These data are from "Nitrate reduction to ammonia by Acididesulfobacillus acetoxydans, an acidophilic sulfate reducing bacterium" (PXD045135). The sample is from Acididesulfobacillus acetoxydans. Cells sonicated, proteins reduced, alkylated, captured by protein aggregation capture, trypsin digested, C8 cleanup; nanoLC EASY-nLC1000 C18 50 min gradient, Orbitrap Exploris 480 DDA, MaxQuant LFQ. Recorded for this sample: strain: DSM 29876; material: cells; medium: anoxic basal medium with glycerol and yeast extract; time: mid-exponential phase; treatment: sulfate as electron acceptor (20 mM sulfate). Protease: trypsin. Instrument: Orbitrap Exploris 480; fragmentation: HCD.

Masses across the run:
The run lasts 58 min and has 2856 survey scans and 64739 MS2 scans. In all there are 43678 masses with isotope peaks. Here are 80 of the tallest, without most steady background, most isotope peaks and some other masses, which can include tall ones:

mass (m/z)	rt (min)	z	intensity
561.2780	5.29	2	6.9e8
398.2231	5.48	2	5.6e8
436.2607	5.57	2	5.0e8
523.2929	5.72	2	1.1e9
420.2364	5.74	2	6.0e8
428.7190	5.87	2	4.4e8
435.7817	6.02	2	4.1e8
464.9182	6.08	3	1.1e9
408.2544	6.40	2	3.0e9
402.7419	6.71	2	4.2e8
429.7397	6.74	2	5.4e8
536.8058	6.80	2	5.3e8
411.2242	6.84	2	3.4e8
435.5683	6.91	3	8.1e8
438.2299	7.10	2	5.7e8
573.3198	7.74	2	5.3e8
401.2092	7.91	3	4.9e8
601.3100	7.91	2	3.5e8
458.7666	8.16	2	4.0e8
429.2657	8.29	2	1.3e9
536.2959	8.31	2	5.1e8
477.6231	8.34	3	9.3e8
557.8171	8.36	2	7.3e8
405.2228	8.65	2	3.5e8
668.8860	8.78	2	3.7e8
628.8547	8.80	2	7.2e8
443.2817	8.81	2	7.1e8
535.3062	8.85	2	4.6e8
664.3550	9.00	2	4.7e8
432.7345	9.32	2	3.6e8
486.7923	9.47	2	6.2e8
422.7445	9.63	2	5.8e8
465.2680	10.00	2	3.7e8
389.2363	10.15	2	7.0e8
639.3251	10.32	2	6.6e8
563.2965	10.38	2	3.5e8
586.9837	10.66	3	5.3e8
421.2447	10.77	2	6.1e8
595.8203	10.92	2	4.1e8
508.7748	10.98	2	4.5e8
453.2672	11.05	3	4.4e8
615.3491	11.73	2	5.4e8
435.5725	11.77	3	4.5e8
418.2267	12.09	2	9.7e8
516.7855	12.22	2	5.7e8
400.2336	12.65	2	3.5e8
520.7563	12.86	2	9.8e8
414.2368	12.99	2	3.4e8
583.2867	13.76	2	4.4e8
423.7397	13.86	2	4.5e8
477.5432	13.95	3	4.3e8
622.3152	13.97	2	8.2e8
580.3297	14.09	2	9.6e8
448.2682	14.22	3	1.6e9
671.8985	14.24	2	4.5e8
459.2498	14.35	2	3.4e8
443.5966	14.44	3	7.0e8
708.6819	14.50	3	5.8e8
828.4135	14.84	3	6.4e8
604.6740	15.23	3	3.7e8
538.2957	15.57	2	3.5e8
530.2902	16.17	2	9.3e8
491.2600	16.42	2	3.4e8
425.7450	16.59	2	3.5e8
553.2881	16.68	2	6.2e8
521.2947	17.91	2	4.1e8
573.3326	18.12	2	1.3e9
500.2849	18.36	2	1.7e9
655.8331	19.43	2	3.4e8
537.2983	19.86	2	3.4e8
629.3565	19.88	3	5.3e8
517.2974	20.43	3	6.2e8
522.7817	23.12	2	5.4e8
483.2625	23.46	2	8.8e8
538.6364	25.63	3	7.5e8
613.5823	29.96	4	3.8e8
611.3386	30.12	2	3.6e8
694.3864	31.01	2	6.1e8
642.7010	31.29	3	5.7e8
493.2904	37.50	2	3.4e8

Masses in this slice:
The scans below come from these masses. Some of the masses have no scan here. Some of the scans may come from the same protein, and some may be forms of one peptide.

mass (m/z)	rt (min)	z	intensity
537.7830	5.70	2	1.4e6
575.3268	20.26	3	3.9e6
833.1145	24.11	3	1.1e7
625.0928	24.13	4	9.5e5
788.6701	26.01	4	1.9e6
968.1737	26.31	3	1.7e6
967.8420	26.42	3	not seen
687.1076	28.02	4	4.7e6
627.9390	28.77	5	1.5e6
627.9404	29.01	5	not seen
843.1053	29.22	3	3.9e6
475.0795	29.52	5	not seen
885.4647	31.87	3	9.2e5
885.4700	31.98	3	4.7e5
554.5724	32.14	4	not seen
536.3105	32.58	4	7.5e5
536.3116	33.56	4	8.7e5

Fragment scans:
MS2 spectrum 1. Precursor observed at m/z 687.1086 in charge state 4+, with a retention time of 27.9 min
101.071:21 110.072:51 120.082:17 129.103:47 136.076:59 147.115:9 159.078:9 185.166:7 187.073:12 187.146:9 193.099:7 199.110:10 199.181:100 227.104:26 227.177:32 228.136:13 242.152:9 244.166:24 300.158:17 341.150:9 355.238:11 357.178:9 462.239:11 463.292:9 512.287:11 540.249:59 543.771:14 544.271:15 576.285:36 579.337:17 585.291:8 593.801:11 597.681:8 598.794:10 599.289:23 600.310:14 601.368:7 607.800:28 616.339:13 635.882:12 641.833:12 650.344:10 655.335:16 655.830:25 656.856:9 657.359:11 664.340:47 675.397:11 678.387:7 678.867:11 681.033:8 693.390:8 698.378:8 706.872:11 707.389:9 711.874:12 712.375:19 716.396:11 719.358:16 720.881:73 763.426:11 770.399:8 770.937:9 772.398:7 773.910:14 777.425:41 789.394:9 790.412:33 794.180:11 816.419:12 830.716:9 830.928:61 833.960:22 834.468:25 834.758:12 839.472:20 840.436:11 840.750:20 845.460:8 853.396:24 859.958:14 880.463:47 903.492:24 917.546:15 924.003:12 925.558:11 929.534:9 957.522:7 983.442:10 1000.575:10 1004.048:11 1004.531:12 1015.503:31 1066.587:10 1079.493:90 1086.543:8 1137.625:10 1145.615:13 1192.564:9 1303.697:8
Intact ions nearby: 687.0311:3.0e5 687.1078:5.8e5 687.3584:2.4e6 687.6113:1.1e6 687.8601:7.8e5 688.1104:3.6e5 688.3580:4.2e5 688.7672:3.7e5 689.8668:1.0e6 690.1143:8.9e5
Best candidate: LIQGGETKEYLAHLIPEGGYNAM[+15.9949]PK, confident
Source protein: Protein FixC (DEACI_2543, A0A8S0VXG4)
Ions assigned: 101.07 is immonium Q | 110.07 is immonium H | 129.10 is y1-H2O+ | 136.08 is immonium Y | 147.12 is y1+ | 199.18 is a2+ | 227.18 is b2+ | 244.17 is y2+ | 341.15 is internal PEGG | 355.24 is b3+ | 462.24 is y4+ | 512.29 is y5-CH4SO+ | 540.25 is y10++ | 576.29 is y5+ | 711.87 is b13-H2O++ | 712.38 is b13-NH3++ | 720.88 is b13++ | 777.43 is b14++ | 789.39 is y8-CH4SO+ | 833.96 is b15++ | 834.47 is b15++ isotope | 834.76 is b23+++ | 853.40 is y8+ | 1004.05 is b19++ | 1015.50 is y18-NH3++ | 1079.49 is y10+ | 1192.56 is y11+ | 1303.70 is b12+

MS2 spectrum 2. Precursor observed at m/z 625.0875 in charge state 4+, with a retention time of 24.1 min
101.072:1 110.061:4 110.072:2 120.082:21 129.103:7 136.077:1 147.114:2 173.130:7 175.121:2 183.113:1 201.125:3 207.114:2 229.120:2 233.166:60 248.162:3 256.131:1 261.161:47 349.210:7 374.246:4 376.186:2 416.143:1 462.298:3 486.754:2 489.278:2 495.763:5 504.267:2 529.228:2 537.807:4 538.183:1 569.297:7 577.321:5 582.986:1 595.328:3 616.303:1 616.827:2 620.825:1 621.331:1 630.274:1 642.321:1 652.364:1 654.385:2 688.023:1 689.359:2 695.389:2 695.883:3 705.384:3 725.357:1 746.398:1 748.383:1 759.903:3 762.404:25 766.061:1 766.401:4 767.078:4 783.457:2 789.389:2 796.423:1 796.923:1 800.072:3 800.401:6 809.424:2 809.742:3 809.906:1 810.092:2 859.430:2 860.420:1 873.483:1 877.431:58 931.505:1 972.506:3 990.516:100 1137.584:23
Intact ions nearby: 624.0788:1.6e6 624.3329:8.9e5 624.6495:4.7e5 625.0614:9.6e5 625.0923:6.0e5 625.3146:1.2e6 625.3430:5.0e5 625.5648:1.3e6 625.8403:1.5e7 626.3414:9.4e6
Best candidate: TVVIERGDYPGTKNVMGGVLYTK, possible
Source protein: Protein FixC (DEACI_2543, A0A8S0VXG4), if the peptide is right
Ions assigned: 129.10 is y1-H2O+ | 136.08 is immonium Y | 147.11 is y1+ | 173.13 is a2+ | 183.11 is b2-H2O+ | 201.13 is b2+ | 248.16 is y2+ | 620.83 is prec-NH3++++ | 766.40 is y21+++
Likely also present: IFLDGQDITTK (2+, m/z 625.84): 261.16 is b2+ | 349.21 is y3+ | 374.25 is b3+ | 577.32 is y5+ | 762.40 is y7+ | 877.43 is y8+ | 990.52 is y9+ | 1137.58 is y10+

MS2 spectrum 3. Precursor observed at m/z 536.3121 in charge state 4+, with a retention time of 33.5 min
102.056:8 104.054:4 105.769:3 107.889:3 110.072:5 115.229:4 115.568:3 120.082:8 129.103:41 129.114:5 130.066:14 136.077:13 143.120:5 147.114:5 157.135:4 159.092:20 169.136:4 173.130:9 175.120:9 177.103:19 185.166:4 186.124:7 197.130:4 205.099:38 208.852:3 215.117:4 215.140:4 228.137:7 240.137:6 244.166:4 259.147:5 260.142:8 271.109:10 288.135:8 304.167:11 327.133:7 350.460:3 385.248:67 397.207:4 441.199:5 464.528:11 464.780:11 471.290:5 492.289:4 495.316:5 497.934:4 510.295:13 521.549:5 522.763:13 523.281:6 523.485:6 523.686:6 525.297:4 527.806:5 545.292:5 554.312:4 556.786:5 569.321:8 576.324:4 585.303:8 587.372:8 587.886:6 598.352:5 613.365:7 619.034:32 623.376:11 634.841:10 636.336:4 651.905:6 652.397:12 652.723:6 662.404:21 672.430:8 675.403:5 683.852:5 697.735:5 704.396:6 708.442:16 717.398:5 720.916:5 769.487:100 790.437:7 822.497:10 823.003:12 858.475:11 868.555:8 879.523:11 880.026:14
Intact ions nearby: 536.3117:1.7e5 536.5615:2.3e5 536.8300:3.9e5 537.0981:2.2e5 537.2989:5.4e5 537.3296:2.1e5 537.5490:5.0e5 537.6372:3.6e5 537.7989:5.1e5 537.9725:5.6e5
Best candidate: WTPNDLLEALKAKPYVKR, confident
Source protein: Protein FixC (DEACI_2543, A0A8S0VXG4)
Ions assigned: 102.06 is immonium E | 129.11 is immonium R | 136.08 is immonium Y | 159.09 is immonium W | 175.12 is y1+ | 260.14 is a2+ | 288.14 is b2+ | 464.53 is y16++++ | 464.78 is y16++++ isotope | 495.32 is y8++ | 587.37 is y10++ | 619.03 is y16+++ | 651.91 is y11++ | 652.72 is y17+++ | 662.40 is y5+ | 708.44 is y12++ | 822.50 is y14++ | 823.00 is y14++ isotope | 879.52 is y15++ | 880.03 is y15++ isotope

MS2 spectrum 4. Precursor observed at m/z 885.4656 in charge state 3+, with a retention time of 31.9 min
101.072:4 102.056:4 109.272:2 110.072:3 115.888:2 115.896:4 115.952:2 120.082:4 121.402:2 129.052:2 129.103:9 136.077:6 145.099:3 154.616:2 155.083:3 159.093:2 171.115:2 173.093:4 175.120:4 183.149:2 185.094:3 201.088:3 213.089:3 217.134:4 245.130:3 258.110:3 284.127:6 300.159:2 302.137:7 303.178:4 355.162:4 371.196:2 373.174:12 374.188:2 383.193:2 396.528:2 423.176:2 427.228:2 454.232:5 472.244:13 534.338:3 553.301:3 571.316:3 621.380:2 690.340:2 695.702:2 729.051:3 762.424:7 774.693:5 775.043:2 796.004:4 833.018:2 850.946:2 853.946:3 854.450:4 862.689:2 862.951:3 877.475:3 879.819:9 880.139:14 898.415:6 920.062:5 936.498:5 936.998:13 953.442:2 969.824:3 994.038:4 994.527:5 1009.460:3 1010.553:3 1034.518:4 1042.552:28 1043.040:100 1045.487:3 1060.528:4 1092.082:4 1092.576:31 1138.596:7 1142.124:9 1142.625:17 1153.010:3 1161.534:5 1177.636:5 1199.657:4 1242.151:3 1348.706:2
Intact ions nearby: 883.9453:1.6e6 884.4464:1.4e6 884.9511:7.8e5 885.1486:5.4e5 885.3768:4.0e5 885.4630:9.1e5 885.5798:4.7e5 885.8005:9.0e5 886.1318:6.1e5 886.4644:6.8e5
Best candidate: ATEAVVPDFW[+15.9949]QSAPLERPVIEQR, unlikely
Source protein: Protein FixC (DEACI_2543, A0A8S0VXG4), if the peptide is right
Ions assigned: 101.07 is immonium Q | 102.06 is immonium E | 120.08 is immonium F | 145.10 is a2+ | 155.08 is b2-H2O+ | 159.09 is immonium W | 173.09 is b2+ | 175.12 is y1+ | 284.13 is b3-H2O+ | 300.16 is internal EAV | 302.14 is b3+ | 303.18 is y2+ | 355.16 is b4-H2O+ | 371.20 is internal IEQ | 373.17 is b4+ | 454.23 is b5-H2O+ | 472.24 is b5+ | 553.30 is b6-H2O+ | 571.32 is b6+ | 854.45 is y14-NH3++ | 936.50 is y15++ | 1092.08 is y18++

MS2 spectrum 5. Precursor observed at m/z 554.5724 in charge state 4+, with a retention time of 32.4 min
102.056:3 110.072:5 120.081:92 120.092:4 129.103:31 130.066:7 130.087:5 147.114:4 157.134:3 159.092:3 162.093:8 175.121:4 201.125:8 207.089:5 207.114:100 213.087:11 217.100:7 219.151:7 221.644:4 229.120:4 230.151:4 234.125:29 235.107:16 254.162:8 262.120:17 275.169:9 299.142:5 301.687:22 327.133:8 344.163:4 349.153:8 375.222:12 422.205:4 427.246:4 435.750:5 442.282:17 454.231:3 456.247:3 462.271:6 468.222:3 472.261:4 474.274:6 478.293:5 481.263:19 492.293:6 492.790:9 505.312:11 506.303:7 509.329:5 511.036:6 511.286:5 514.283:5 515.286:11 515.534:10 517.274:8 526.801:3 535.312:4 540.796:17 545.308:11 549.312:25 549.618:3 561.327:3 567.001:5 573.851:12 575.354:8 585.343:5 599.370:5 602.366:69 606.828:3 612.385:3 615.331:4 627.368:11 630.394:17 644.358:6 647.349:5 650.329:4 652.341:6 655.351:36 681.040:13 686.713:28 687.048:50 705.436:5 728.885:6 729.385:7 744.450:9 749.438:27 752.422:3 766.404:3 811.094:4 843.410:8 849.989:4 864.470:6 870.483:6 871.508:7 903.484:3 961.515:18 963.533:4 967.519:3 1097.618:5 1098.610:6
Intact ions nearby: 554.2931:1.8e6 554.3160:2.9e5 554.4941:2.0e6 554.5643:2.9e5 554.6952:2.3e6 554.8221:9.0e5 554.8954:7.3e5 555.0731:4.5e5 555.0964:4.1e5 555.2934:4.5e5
Best candidate: TKWTPNDLLEALKAKPYVK, probable
Source protein: Protein FixC (DEACI_2543, A0A8S0VXG4)
Ions assigned: 102.06 is immonium E | 129.10 is y1-H2O+ | 130.09 is y1-NH3+ | 147.11 is y1+ | 159.09 is immonium W | 230.15 is b2+ | 422.21 is b7++ | 506.30 is y4+ | 509.33 is y9++ | 517.27 is b4+ | 567.00 is y15+++ | 573.85 is y10++ | 630.39 is y11++ | 705.44 is y6+ | 744.45 is y13++ | 843.41 is b7+ | 849.99 is y15++
Likely also present: SFNFVDPRPYIKDINPDFPTRTK (5+, m/z 554.29): 235.11 is b2+ | 349.15 is b3+ | 505.31 is y4+ | 602.37 is y5+ | 749.44 is y6+ | 961.52 is y8+

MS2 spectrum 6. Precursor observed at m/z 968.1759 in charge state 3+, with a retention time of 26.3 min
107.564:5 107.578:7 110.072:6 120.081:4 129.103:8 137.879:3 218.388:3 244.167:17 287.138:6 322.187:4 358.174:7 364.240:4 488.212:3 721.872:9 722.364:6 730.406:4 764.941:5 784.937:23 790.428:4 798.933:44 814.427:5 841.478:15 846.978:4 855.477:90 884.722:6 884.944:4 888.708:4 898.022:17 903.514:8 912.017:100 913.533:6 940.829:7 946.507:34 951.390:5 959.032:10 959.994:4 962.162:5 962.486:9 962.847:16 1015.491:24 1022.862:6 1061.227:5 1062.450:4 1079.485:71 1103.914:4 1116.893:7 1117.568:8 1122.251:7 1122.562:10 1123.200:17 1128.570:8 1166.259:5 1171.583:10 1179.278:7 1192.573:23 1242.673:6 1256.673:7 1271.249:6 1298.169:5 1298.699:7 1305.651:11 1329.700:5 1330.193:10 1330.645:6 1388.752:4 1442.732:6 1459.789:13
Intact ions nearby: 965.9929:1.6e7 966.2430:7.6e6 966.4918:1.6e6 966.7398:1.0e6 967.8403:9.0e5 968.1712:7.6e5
Best candidate: RLIQGGETKEYLAHLIPEGGYNAM[+15.9949]PK via the M+1 peak, probable
Source protein: Protein FixC (DEACI_2543, A0A8S0VXG4)
Ions assigned: 110.07 is immonium H | 129.10 is y1-H2O+ | 244.17 is y2+ | 322.19 is internal LAH | 721.87 is y13++ | 730.41 is b13++ | 790.43 is b14-NH3++ | 798.93 is b14++ | 846.98 is b15-NH3++ | 855.48 is b8+ | 903.51 is b16-NH3++ | 912.02 is b16++ | 946.51 is prec-CH4SO+++ | 959.99 is y17++ | 962.16 is prec-NH3+++ | 1015.49 is y18-NH3++ | 1062.45 is y10-NH3+ | 1079.49 is y10+ | 1128.57 is y11-CH4SO+ | 1192.57 is y11+ | 1305.65 is y12+ | 1329.70 is b24++ | 1330.19 is b24++ isotope | 1388.75 is b12+ | 1442.73 is y13+ | 1459.79 is b13+

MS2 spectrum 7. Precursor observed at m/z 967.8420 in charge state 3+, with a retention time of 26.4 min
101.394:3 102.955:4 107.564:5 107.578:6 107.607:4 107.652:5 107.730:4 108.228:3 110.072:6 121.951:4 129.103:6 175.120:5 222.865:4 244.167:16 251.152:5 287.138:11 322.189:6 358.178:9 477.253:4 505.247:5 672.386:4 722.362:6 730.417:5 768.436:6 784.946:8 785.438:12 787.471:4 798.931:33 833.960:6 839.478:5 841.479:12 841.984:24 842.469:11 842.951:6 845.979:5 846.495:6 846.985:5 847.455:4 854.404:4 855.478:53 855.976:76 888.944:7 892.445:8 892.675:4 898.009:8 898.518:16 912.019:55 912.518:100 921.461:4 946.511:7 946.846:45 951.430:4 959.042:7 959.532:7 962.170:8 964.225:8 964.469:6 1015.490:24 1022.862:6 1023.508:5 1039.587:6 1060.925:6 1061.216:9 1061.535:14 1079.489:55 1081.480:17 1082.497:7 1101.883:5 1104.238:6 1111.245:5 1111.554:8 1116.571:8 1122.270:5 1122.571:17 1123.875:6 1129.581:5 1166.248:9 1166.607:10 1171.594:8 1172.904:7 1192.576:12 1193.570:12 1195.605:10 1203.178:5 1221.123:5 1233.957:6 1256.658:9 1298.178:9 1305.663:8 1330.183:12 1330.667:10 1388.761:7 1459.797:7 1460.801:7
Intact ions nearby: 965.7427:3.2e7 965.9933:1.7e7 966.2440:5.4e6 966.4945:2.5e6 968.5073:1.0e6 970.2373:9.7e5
Compared with scan 1, this peptide measures about 156.10 Da heavier. The peaks in common include that scan's y2+, y10+ and y11+. Shifted by that mass, divided by the ion's charge: that scan's b12+ to 1459.80 (b13+ here), b13++ to 798.93 (b14++ here), b15++ to 912.02 (b16++ here).
Best candidate: RLIQGGETKEYLAHLIPEGGYNAM[+15.9949]PK, probable
Source protein: Protein FixC (DEACI_2543, A0A8S0VXG4)
Ions assigned: 110.07 is immonium H | 129.10 is y1-H2O+ | 244.17 is y2+ | 322.19 is internal LAH | 798.93 is b14++ | 855.48 is b8+ | 912.02 is b16++ | 912.52 is b16++ isotope | 946.51 is prec-CH4SO+++ | 962.17 is prec-NH3+++ | 1015.49 is y10-CH4SO+ | 1079.49 is y10+ | 1192.58 is y11+ | 1193.57 is y11+ isotope | 1305.66 is y12+ | 1388.76 is b12+ | 1459.80 is b13+ | 1460.80 is b13+ isotope

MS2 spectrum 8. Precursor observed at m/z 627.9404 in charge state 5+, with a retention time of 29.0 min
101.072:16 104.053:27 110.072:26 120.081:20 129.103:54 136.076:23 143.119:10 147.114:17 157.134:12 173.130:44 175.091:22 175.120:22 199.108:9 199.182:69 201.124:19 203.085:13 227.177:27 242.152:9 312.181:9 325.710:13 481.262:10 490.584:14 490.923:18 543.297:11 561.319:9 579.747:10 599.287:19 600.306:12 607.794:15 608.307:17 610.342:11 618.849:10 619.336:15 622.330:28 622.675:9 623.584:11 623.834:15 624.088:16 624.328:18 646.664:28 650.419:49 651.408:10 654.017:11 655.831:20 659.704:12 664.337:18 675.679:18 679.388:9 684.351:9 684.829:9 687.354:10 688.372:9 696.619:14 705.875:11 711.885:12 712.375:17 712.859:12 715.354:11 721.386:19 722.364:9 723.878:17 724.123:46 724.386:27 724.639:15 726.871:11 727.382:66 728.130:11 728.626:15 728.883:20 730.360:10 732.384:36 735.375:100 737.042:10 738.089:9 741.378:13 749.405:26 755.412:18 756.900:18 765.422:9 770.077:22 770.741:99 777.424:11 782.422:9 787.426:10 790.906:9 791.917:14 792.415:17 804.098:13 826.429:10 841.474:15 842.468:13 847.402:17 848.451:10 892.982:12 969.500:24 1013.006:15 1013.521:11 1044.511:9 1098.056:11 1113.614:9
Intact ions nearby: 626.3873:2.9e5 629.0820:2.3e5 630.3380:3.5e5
Against scan 1, this peptide measures about 390.26 Da heavier. Recurring here: that scan's b2+ and b14++. Moved by the same mass, divided by the ion's charge: scan 1's y10++ to 735.38 (y13++ here).
Best candidate: LIQGGETKEYLAHLIPEGGYNAMPKLHR, probable
Source protein: Protein FixC (DEACI_2543, A0A8S0VXG4)
Ions assigned: 101.07 is immonium Q | 104.05 is immonium M | 110.07 is immonium H | 136.08 is immonium Y | 175.12 is y1+ | 199.18 is a2+ | 227.18 is b2+ | 312.18 is y2+ | 325.71 is y5++ | 490.58 is y13+++ | 490.92 is y13+++ isotope | 622.33 is y11++ | 624.33 is prec-H2O^5 | 650.42 is y5+ | 711.89 is b13-H2O++ | 712.38 is b13-NH3++ | 726.87 is y13-NH3++ | 727.38 is y19+++ | 735.38 is y13++ | 777.42 is b14++ | 791.92 is y14++ | 792.42 is y14++ isotope | 848.45 is y15++

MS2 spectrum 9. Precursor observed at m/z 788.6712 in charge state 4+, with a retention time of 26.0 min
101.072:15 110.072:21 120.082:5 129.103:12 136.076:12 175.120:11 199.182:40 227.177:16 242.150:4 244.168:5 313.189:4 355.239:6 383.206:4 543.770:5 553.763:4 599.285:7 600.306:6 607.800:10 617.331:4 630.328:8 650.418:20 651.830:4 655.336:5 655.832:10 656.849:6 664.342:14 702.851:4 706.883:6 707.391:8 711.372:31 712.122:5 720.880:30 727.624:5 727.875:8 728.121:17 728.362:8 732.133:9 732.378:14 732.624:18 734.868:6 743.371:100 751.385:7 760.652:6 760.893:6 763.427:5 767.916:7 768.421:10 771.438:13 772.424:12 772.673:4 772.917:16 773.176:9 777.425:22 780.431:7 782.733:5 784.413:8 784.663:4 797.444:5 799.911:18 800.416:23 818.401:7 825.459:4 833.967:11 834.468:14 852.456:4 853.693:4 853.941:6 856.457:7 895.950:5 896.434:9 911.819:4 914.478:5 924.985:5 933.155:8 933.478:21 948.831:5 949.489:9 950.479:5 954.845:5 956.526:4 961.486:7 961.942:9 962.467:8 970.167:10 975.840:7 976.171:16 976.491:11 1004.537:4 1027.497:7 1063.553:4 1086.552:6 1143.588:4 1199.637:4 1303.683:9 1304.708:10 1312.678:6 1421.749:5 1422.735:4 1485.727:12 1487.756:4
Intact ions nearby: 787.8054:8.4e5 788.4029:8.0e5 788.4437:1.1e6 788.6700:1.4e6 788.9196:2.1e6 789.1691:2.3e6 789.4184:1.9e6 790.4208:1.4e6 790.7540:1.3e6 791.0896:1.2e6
Relative to scan 8, this peptide measures about 15.99 Da heavier. The peaks in common include scan 8's b2+, b14++, y1+ and y5+. Shifted by that mass, divided by the ion's charge: that scan's y11++ to 630.33, y13++ to 743.37, y14++ to 799.91, y15++ to 856.46.
Best candidate: LIQGGETKEYLAHLIPEGGYNAM[+15.9949]PKLHR, probable
Source protein: Protein FixC (DEACI_2543, A0A8S0VXG4)
Ions assigned: 101.07 is immonium Q | 110.07 is immonium H | 136.08 is immonium Y | 175.12 is y1+ | 199.18 is a2+ | 227.18 is b2+ | 242.15 is internal IQ | 355.24 is b3+ | 630.33 is y11++ | 650.42 is y5+ | 711.37 is y13-CH4SO++ | 720.88 is b13++ | 734.87 is y13-NH3++ | 743.37 is y13++ | 767.92 is y14-CH4SO++ | 768.42 is b14-H2O++ | 772.67 is prec-CH4SO++++ | 777.43 is b14++ | 780.43 is y6-NH3+ | 784.41 is prec-NH3++++ | 784.66 is prec-NH3++++ isotope | 797.44 is y6+ | 799.91 is y14++ | 800.42 is y14++ isotope | 825.46 is b15-NH3++ | 833.97 is b15++ | 834.47 is b15++ isotope | 856.46 is y15++ | 924.99 is y16++ | 933.16 is y25+++ | 956.53 is b9+ | 975.84 is y26+++ | 976.17 is y26+++ isotope | 1303.68 is b12+ | 1422.74 is b13-H2O+ | 1485.73 is y13+

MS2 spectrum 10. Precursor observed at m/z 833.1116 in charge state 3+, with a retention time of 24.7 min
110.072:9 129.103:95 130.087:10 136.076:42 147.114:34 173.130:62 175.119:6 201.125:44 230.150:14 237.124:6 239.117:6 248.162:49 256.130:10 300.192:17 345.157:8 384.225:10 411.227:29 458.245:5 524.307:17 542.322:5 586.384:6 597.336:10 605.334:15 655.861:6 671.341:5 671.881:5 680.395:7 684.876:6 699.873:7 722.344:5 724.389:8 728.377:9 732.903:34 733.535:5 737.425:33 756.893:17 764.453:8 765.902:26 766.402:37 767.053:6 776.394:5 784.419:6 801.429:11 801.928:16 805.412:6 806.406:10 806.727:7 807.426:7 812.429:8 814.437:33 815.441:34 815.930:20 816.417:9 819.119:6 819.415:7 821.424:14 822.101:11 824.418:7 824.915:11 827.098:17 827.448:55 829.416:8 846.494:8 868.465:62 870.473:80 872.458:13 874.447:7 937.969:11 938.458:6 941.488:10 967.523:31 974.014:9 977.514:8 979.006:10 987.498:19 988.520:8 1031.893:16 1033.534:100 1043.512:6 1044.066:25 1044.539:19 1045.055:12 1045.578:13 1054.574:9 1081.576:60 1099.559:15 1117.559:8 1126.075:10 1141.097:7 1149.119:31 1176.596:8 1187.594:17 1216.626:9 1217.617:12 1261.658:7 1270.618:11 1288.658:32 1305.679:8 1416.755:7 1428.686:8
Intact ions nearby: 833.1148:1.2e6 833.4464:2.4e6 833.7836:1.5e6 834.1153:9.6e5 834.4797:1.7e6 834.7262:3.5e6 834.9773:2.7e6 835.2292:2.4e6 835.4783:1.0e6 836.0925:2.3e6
Best candidate: TVVIERGDYPGTKNVMGGVLYTK, confident
Source protein: Protein FixC (DEACI_2543, A0A8S0VXG4)
Ions assigned: 129.10 is y1-H2O+ | 130.09 is y1-NH3+ | 136.08 is immonium Y | 147.11 is y1+ | 173.13 is a2+ | 201.13 is b2+ | 230.15 is y2-H2O+ | 248.16 is y2+ | 256.13 is internal PGT | 300.19 is b3+ | 384.23 is internal PGTK | 411.23 is y3+ | 524.31 is y4+ | 542.32 is b5+ | 597.34 is internal PGTKNV | 605.33 is y11++ | 655.86 is y12++ | 680.40 is y6+ | 699.87 is b13-H2O++ | 724.39 is y14-NH3++ | 732.90 is y14++ | 737.43 is y7+ | 756.89 is b14-H2O++ | 765.90 is b14++ | 766.40 is y21+++ | 805.41 is y15-H2O++ | 814.44 is y15++ | 815.44 is b15++ | 827.10 is prec-H2O+++ | 827.45 is prec-NH3+++ | 868.47 is y8+ | 870.47 is b8+ | 937.97 is b18++ | 967.52 is y9+ | 979.01 is b19-NH3++ | 987.50 is b19++ | 1033.53 is b9+ | 1044.07 is b20++ | 1081.58 is y10+ | 1099.56 is y20++ | 1149.12 is y21++ | 1187.59 is b11+ | 1270.62 is b12-H2O+ | 1288.66 is b12+ | 1416.76 is b13+

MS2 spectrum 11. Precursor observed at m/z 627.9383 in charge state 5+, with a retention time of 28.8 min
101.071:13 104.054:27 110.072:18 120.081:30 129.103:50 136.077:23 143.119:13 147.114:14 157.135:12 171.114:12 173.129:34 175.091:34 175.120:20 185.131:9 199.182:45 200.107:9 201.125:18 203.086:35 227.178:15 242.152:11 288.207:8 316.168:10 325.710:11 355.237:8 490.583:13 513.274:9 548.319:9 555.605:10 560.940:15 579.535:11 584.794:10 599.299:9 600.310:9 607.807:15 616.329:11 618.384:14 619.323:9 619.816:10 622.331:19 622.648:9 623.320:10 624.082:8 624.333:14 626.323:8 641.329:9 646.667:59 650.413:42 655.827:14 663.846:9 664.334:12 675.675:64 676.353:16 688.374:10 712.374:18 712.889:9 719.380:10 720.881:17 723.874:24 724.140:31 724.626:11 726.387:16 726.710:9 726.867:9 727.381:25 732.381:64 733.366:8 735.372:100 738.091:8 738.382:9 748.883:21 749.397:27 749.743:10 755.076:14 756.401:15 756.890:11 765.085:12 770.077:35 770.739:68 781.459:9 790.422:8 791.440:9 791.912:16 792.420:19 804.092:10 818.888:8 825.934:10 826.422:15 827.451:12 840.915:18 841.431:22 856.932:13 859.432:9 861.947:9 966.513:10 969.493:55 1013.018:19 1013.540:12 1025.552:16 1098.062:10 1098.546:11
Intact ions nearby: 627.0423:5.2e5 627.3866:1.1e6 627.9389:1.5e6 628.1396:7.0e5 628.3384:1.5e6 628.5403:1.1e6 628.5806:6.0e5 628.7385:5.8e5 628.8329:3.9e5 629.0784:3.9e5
The same precursor as scan 8 and at about the same time. Recurring here: that scan's y1+, y5+, y5++, y11++, y13++, y13+++, y14++ and y19+++.
Best candidate: LIQGGETKEYLAHLIPEGGYNAMPKLHR, probable
Source protein: Protein FixC (DEACI_2543, A0A8S0VXG4)
Ions assigned: 101.07 is immonium Q | 104.05 is immonium M | 110.07 is immonium H | 136.08 is immonium Y | 175.12 is y1+ | 199.18 is a2+ | 227.18 is b2+ | 325.71 is y5++ | 355.24 is b3+ | 490.58 is y13+++ | 622.33 is y11++ | 624.33 is prec-H2O^5 | 650.41 is y5+ | 712.37 is b13-NH3++ | 720.88 is b13++ | 726.87 is y13-NH3++ | 727.38 is y19+++ | 735.37 is y13++ | 781.46 is y6+ | 791.91 is y14++ | 792.42 is y14++ isotope | 827.45 is b8+ | 966.51 is y8+

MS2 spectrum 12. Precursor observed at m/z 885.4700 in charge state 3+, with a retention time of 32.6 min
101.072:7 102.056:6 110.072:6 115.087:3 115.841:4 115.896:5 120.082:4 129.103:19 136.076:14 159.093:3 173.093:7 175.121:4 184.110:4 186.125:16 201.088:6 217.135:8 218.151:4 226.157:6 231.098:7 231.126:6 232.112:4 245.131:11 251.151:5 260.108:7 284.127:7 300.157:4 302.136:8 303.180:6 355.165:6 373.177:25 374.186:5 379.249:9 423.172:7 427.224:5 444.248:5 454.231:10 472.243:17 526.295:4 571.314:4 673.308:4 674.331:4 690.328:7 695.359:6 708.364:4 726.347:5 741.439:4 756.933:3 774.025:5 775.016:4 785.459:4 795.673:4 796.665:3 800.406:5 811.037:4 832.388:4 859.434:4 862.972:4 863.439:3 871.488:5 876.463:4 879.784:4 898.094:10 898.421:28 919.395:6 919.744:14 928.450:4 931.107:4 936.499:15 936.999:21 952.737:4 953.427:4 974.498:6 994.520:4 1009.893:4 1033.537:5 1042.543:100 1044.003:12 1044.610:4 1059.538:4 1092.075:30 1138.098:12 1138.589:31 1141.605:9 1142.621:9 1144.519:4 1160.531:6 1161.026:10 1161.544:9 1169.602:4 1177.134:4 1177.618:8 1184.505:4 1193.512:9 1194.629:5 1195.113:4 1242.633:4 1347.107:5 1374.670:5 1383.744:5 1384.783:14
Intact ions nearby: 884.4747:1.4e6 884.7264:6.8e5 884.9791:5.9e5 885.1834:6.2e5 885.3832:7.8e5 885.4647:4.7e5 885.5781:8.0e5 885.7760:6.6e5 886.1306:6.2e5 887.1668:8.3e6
Best candidate: ATEAVVPDFW[+15.9949]QSAPLERPVIEQR, unlikely
Source protein: Protein FixC (DEACI_2543, A0A8S0VXG4), if the peptide is right
Ions assigned: 101.07 is immonium Q | 102.06 is immonium E | 120.08 is immonium F | 159.09 is immonium W | 173.09 is b2+ | 175.12 is y1+ | 284.13 is b3-H2O+ | 300.16 is internal EAV | 302.14 is b3+ | 303.18 is y2+ | 355.17 is b4-H2O+ | 373.18 is b4+ | 444.25 is a5+ | 454.23 is b5-H2O+ | 472.24 is b5+ | 571.31 is b6+ | 741.44 is y6+ | 862.97 is y14++ | 879.78 is prec-NH3+++ | 936.50 is y15++ | 937.00 is y15++ isotope | 1033.54 is y17-H2O++ | 1042.54 is y17++ | 1092.08 is y18++ | 1141.61 is y19++ | 1177.13 is y20++

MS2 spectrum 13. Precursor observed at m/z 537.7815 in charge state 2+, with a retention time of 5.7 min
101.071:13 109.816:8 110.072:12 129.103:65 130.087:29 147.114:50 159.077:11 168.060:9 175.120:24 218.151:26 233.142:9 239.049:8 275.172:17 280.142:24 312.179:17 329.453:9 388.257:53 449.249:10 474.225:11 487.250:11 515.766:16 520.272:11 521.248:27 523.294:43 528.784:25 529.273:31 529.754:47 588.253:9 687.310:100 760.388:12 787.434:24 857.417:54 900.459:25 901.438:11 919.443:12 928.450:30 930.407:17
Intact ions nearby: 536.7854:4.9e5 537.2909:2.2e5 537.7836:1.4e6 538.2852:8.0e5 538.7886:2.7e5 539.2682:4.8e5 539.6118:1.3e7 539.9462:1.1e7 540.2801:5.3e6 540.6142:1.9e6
Best candidate: TGRAEGDLGAK, confident
Source protein: Protein FixC (DEACI_2543, A0A8S0VXG4)
Ions assigned: 129.10 is y1-H2O+ | 130.09 is y1-NH3+ | 147.11 is y1+ | 159.08 is b2+ | 218.15 is y2+ | 275.17 is y3+ | 388.26 is y4+ | 528.78 is prec-H2O++ | 529.27 is prec-NH3++ | 687.31 is b7+ | 760.39 is y8+ | 857.42 is b9+ | 900.46 is a10+ | 928.45 is b10+

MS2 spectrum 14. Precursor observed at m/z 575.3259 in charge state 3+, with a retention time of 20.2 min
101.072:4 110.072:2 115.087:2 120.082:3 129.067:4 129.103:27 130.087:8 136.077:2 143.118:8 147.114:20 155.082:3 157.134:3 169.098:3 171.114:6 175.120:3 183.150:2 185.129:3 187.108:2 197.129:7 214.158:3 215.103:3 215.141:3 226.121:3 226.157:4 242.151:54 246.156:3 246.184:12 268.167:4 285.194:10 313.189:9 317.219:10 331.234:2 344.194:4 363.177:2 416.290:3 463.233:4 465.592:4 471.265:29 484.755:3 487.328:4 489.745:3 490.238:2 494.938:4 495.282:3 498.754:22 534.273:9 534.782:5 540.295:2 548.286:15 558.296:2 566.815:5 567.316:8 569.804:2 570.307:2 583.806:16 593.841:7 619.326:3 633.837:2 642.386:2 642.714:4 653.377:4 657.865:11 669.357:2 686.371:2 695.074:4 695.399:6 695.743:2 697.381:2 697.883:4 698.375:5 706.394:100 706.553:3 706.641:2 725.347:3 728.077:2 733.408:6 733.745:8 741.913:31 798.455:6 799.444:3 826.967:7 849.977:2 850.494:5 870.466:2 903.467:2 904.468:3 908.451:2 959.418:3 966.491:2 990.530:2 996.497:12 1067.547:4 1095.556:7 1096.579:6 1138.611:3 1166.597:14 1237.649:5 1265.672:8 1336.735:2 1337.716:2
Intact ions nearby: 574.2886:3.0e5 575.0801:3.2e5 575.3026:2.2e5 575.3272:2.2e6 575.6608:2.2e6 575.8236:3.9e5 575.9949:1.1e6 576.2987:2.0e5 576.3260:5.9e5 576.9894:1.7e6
Best candidate: AGLAPQMRPDTVAVAVK, confident
Source protein: Protein FixC (DEACI_2543, A0A8S0VXG4)
Ions assigned: 101.07 is a2+ | 129.07 is b2+ | 129.10 is y1-H2O+ | 130.09 is y1-NH3+ | 143.12 is internal GL-CO | 147.11 is y1+ | 157.13 is internal LA-CO | 169.10 is internal AP | 171.11 is internal GL | 185.13 is internal LA | 214.16 is a3+ | 226.12 is internal PQ | 242.15 is b3+ | 246.18 is y2+ | 285.19 is a4+ | 313.19 is b4+ | 317.22 is y3+ | 416.29 is y4+ | 487.33 is y5+ | 593.84 is y11++ | 619.33 is b12++ | 657.87 is y12++ | 697.38 is y13-H2O++ | 697.88 is y13-NH3++ | 706.39 is y13++ | 725.35 is internal PQMRPD | 733.41 is y14-NH3++ | 741.91 is y14++ | 798.46 is y15++ | 826.97 is y16++ | 1237.65 is b12+

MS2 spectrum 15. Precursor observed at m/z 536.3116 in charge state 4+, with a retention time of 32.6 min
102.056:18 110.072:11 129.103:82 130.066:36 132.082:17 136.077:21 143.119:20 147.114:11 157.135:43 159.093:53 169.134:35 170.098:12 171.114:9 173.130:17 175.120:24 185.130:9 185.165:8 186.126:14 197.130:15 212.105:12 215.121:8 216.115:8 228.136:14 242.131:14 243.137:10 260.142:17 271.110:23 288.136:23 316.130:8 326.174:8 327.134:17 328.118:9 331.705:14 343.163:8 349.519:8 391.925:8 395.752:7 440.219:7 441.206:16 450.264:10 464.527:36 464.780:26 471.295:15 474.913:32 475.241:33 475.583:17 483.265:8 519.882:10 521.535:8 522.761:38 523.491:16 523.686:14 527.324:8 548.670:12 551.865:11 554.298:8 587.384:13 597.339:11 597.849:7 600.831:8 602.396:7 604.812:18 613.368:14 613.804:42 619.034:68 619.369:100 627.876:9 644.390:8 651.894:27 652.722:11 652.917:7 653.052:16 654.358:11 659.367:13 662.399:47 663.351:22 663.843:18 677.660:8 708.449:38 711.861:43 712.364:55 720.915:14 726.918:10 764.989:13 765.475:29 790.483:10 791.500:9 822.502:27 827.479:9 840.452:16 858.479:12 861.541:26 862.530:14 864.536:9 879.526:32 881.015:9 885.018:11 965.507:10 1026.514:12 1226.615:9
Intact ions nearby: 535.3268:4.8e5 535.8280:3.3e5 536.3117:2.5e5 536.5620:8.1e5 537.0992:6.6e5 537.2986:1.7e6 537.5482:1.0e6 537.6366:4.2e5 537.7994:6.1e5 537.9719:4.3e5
Same precursor as scan 3. Recurring here: that scan's y10++, y11++, y12++, y14++, y15++, y16+++, y16++++ and y17+++.
Best candidate: WTPNDLLEALKAKPYVKR, confident
Source protein: Protein FixC (DEACI_2543, A0A8S0VXG4)
Ions assigned: 102.06 is immonium E | 136.08 is immonium Y | 159.09 is immonium W | 175.12 is y1+ | 260.14 is a2+ | 288.14 is b2+ | 327.13 is internal PND | 331.71 is y5++ | 343.16 is internal NDL | 391.93 is y10+++ | 395.75 is y6++ | 440.22 is internal PNDL | 464.53 is y16++++ | 464.78 is y16++++ isotope | 548.67 is y14+++ | 551.87 is y9++ | 587.38 is y10++ | 619.03 is y16+++ | 619.37 is y16+++ isotope | 651.89 is y11++ | 652.72 is y17+++ | 653.05 is y17+++ isotope | 662.40 is y5+ | 708.45 is y12++ | 764.99 is y13++ | 790.48 is y6+ | 822.50 is y14++ | 861.54 is y7+ | 879.53 is y15++

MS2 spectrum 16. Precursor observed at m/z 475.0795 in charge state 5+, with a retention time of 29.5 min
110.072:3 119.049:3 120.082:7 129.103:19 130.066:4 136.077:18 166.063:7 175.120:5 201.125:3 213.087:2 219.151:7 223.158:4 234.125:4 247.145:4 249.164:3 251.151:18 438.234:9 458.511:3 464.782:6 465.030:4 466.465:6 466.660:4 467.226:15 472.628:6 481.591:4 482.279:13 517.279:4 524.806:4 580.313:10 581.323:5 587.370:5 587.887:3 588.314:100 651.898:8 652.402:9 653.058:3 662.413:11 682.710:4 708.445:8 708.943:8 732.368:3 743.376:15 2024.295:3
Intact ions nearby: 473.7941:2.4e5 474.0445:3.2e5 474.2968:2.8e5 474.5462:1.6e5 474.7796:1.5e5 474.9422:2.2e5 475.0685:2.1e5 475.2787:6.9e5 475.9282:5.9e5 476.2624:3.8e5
Compared with scan 5, this peptide measures about 156.10 Da heavier. Recurring here: scan 5's b4+. Shifted by that mass, divided by the ion's charge: that scan's y9++ to 587.37 (y10++ here), y10++ to 651.90 (y11++ here), y11++ to 708.45 (y12++ here).
Best candidate: TKWTPNDLLEALKAKPYVKR, probable
Source protein: Protein FixC (DEACI_2543, A0A8S0VXG4)
Ions assigned: 136.08 is immonium Y | 175.12 is y1+ | 472.63 is y12+++ | 517.28 is b4+ | 587.37 is y10++ | 651.90 is y11++ | 652.40 is y11++ isotope | 708.45 is y12++ | 708.94 is y12++ isotope

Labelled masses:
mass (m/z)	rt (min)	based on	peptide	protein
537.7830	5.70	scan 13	TGRAEGDLGAK	Protein FixC (A0A8S0VXG4)
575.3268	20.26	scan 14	AGLAPQMRPDTVAVAVK	Protein FixC (A0A8S0VXG4)
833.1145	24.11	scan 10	TVVIERGDYPGTKNVMGGVLYTK	Protein FixC (A0A8S0VXG4)
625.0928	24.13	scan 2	TVVIERGDYPGTKNVMGGVLYTK (uncertain)	Protein FixC (A0A8S0VXG4), if the peptide is right
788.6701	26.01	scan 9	LIQGGETKEYLAHLIPEGGYNAM[+15.9949]PKLHR	Protein FixC (A0A8S0VXG4)
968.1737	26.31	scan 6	RLIQGGETKEYLAHLIPEGGYNAM[+15.9949]PK via the M+1 peak	Protein FixC (A0A8S0VXG4)
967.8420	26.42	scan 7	RLIQGGETKEYLAHLIPEGGYNAM[+15.9949]PK	Protein FixC (A0A8S0VXG4)
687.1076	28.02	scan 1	LIQGGETKEYLAHLIPEGGYNAM[+15.9949]PK	Protein FixC (A0A8S0VXG4)
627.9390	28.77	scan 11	LIQGGETKEYLAHLIPEGGYNAMPKLHR	Protein FixC (A0A8S0VXG4)
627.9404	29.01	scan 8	LIQGGETKEYLAHLIPEGGYNAMPKLHR	Protein FixC (A0A8S0VXG4)
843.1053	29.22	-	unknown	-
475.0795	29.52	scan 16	TKWTPNDLLEALKAKPYVKR	Protein FixC (A0A8S0VXG4)
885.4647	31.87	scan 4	ATEAVVPDFW[+15.9949]QSAPLERPVIEQR (only a guess)	Protein FixC (A0A8S0VXG4), if the peptide is right
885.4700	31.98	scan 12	ATEAVVPDFW[+15.9949]QSAPLERPVIEQR (only a guess)	Protein FixC (A0A8S0VXG4), if the peptide is right
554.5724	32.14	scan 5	TKWTPNDLLEALKAKPYVK	Protein FixC (A0A8S0VXG4)
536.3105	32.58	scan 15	WTPNDLLEALKAKPYVKR	Protein FixC (A0A8S0VXG4)
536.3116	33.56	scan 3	WTPNDLLEALKAKPYVKR	Protein FixC (A0A8S0VXG4)

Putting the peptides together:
- Scans 1, 3, 5, 6, 7, 8, 9, 10, 11, 13, 14, 15 and 16: 9 peptides of Protein FixC (DEACI_2543, A0A8S0VXG4). These scans cover residues 29-51, 144-154, 170-186 and 247-294 of its 431 residues. Scans 2, 4 and 12 may belong here too.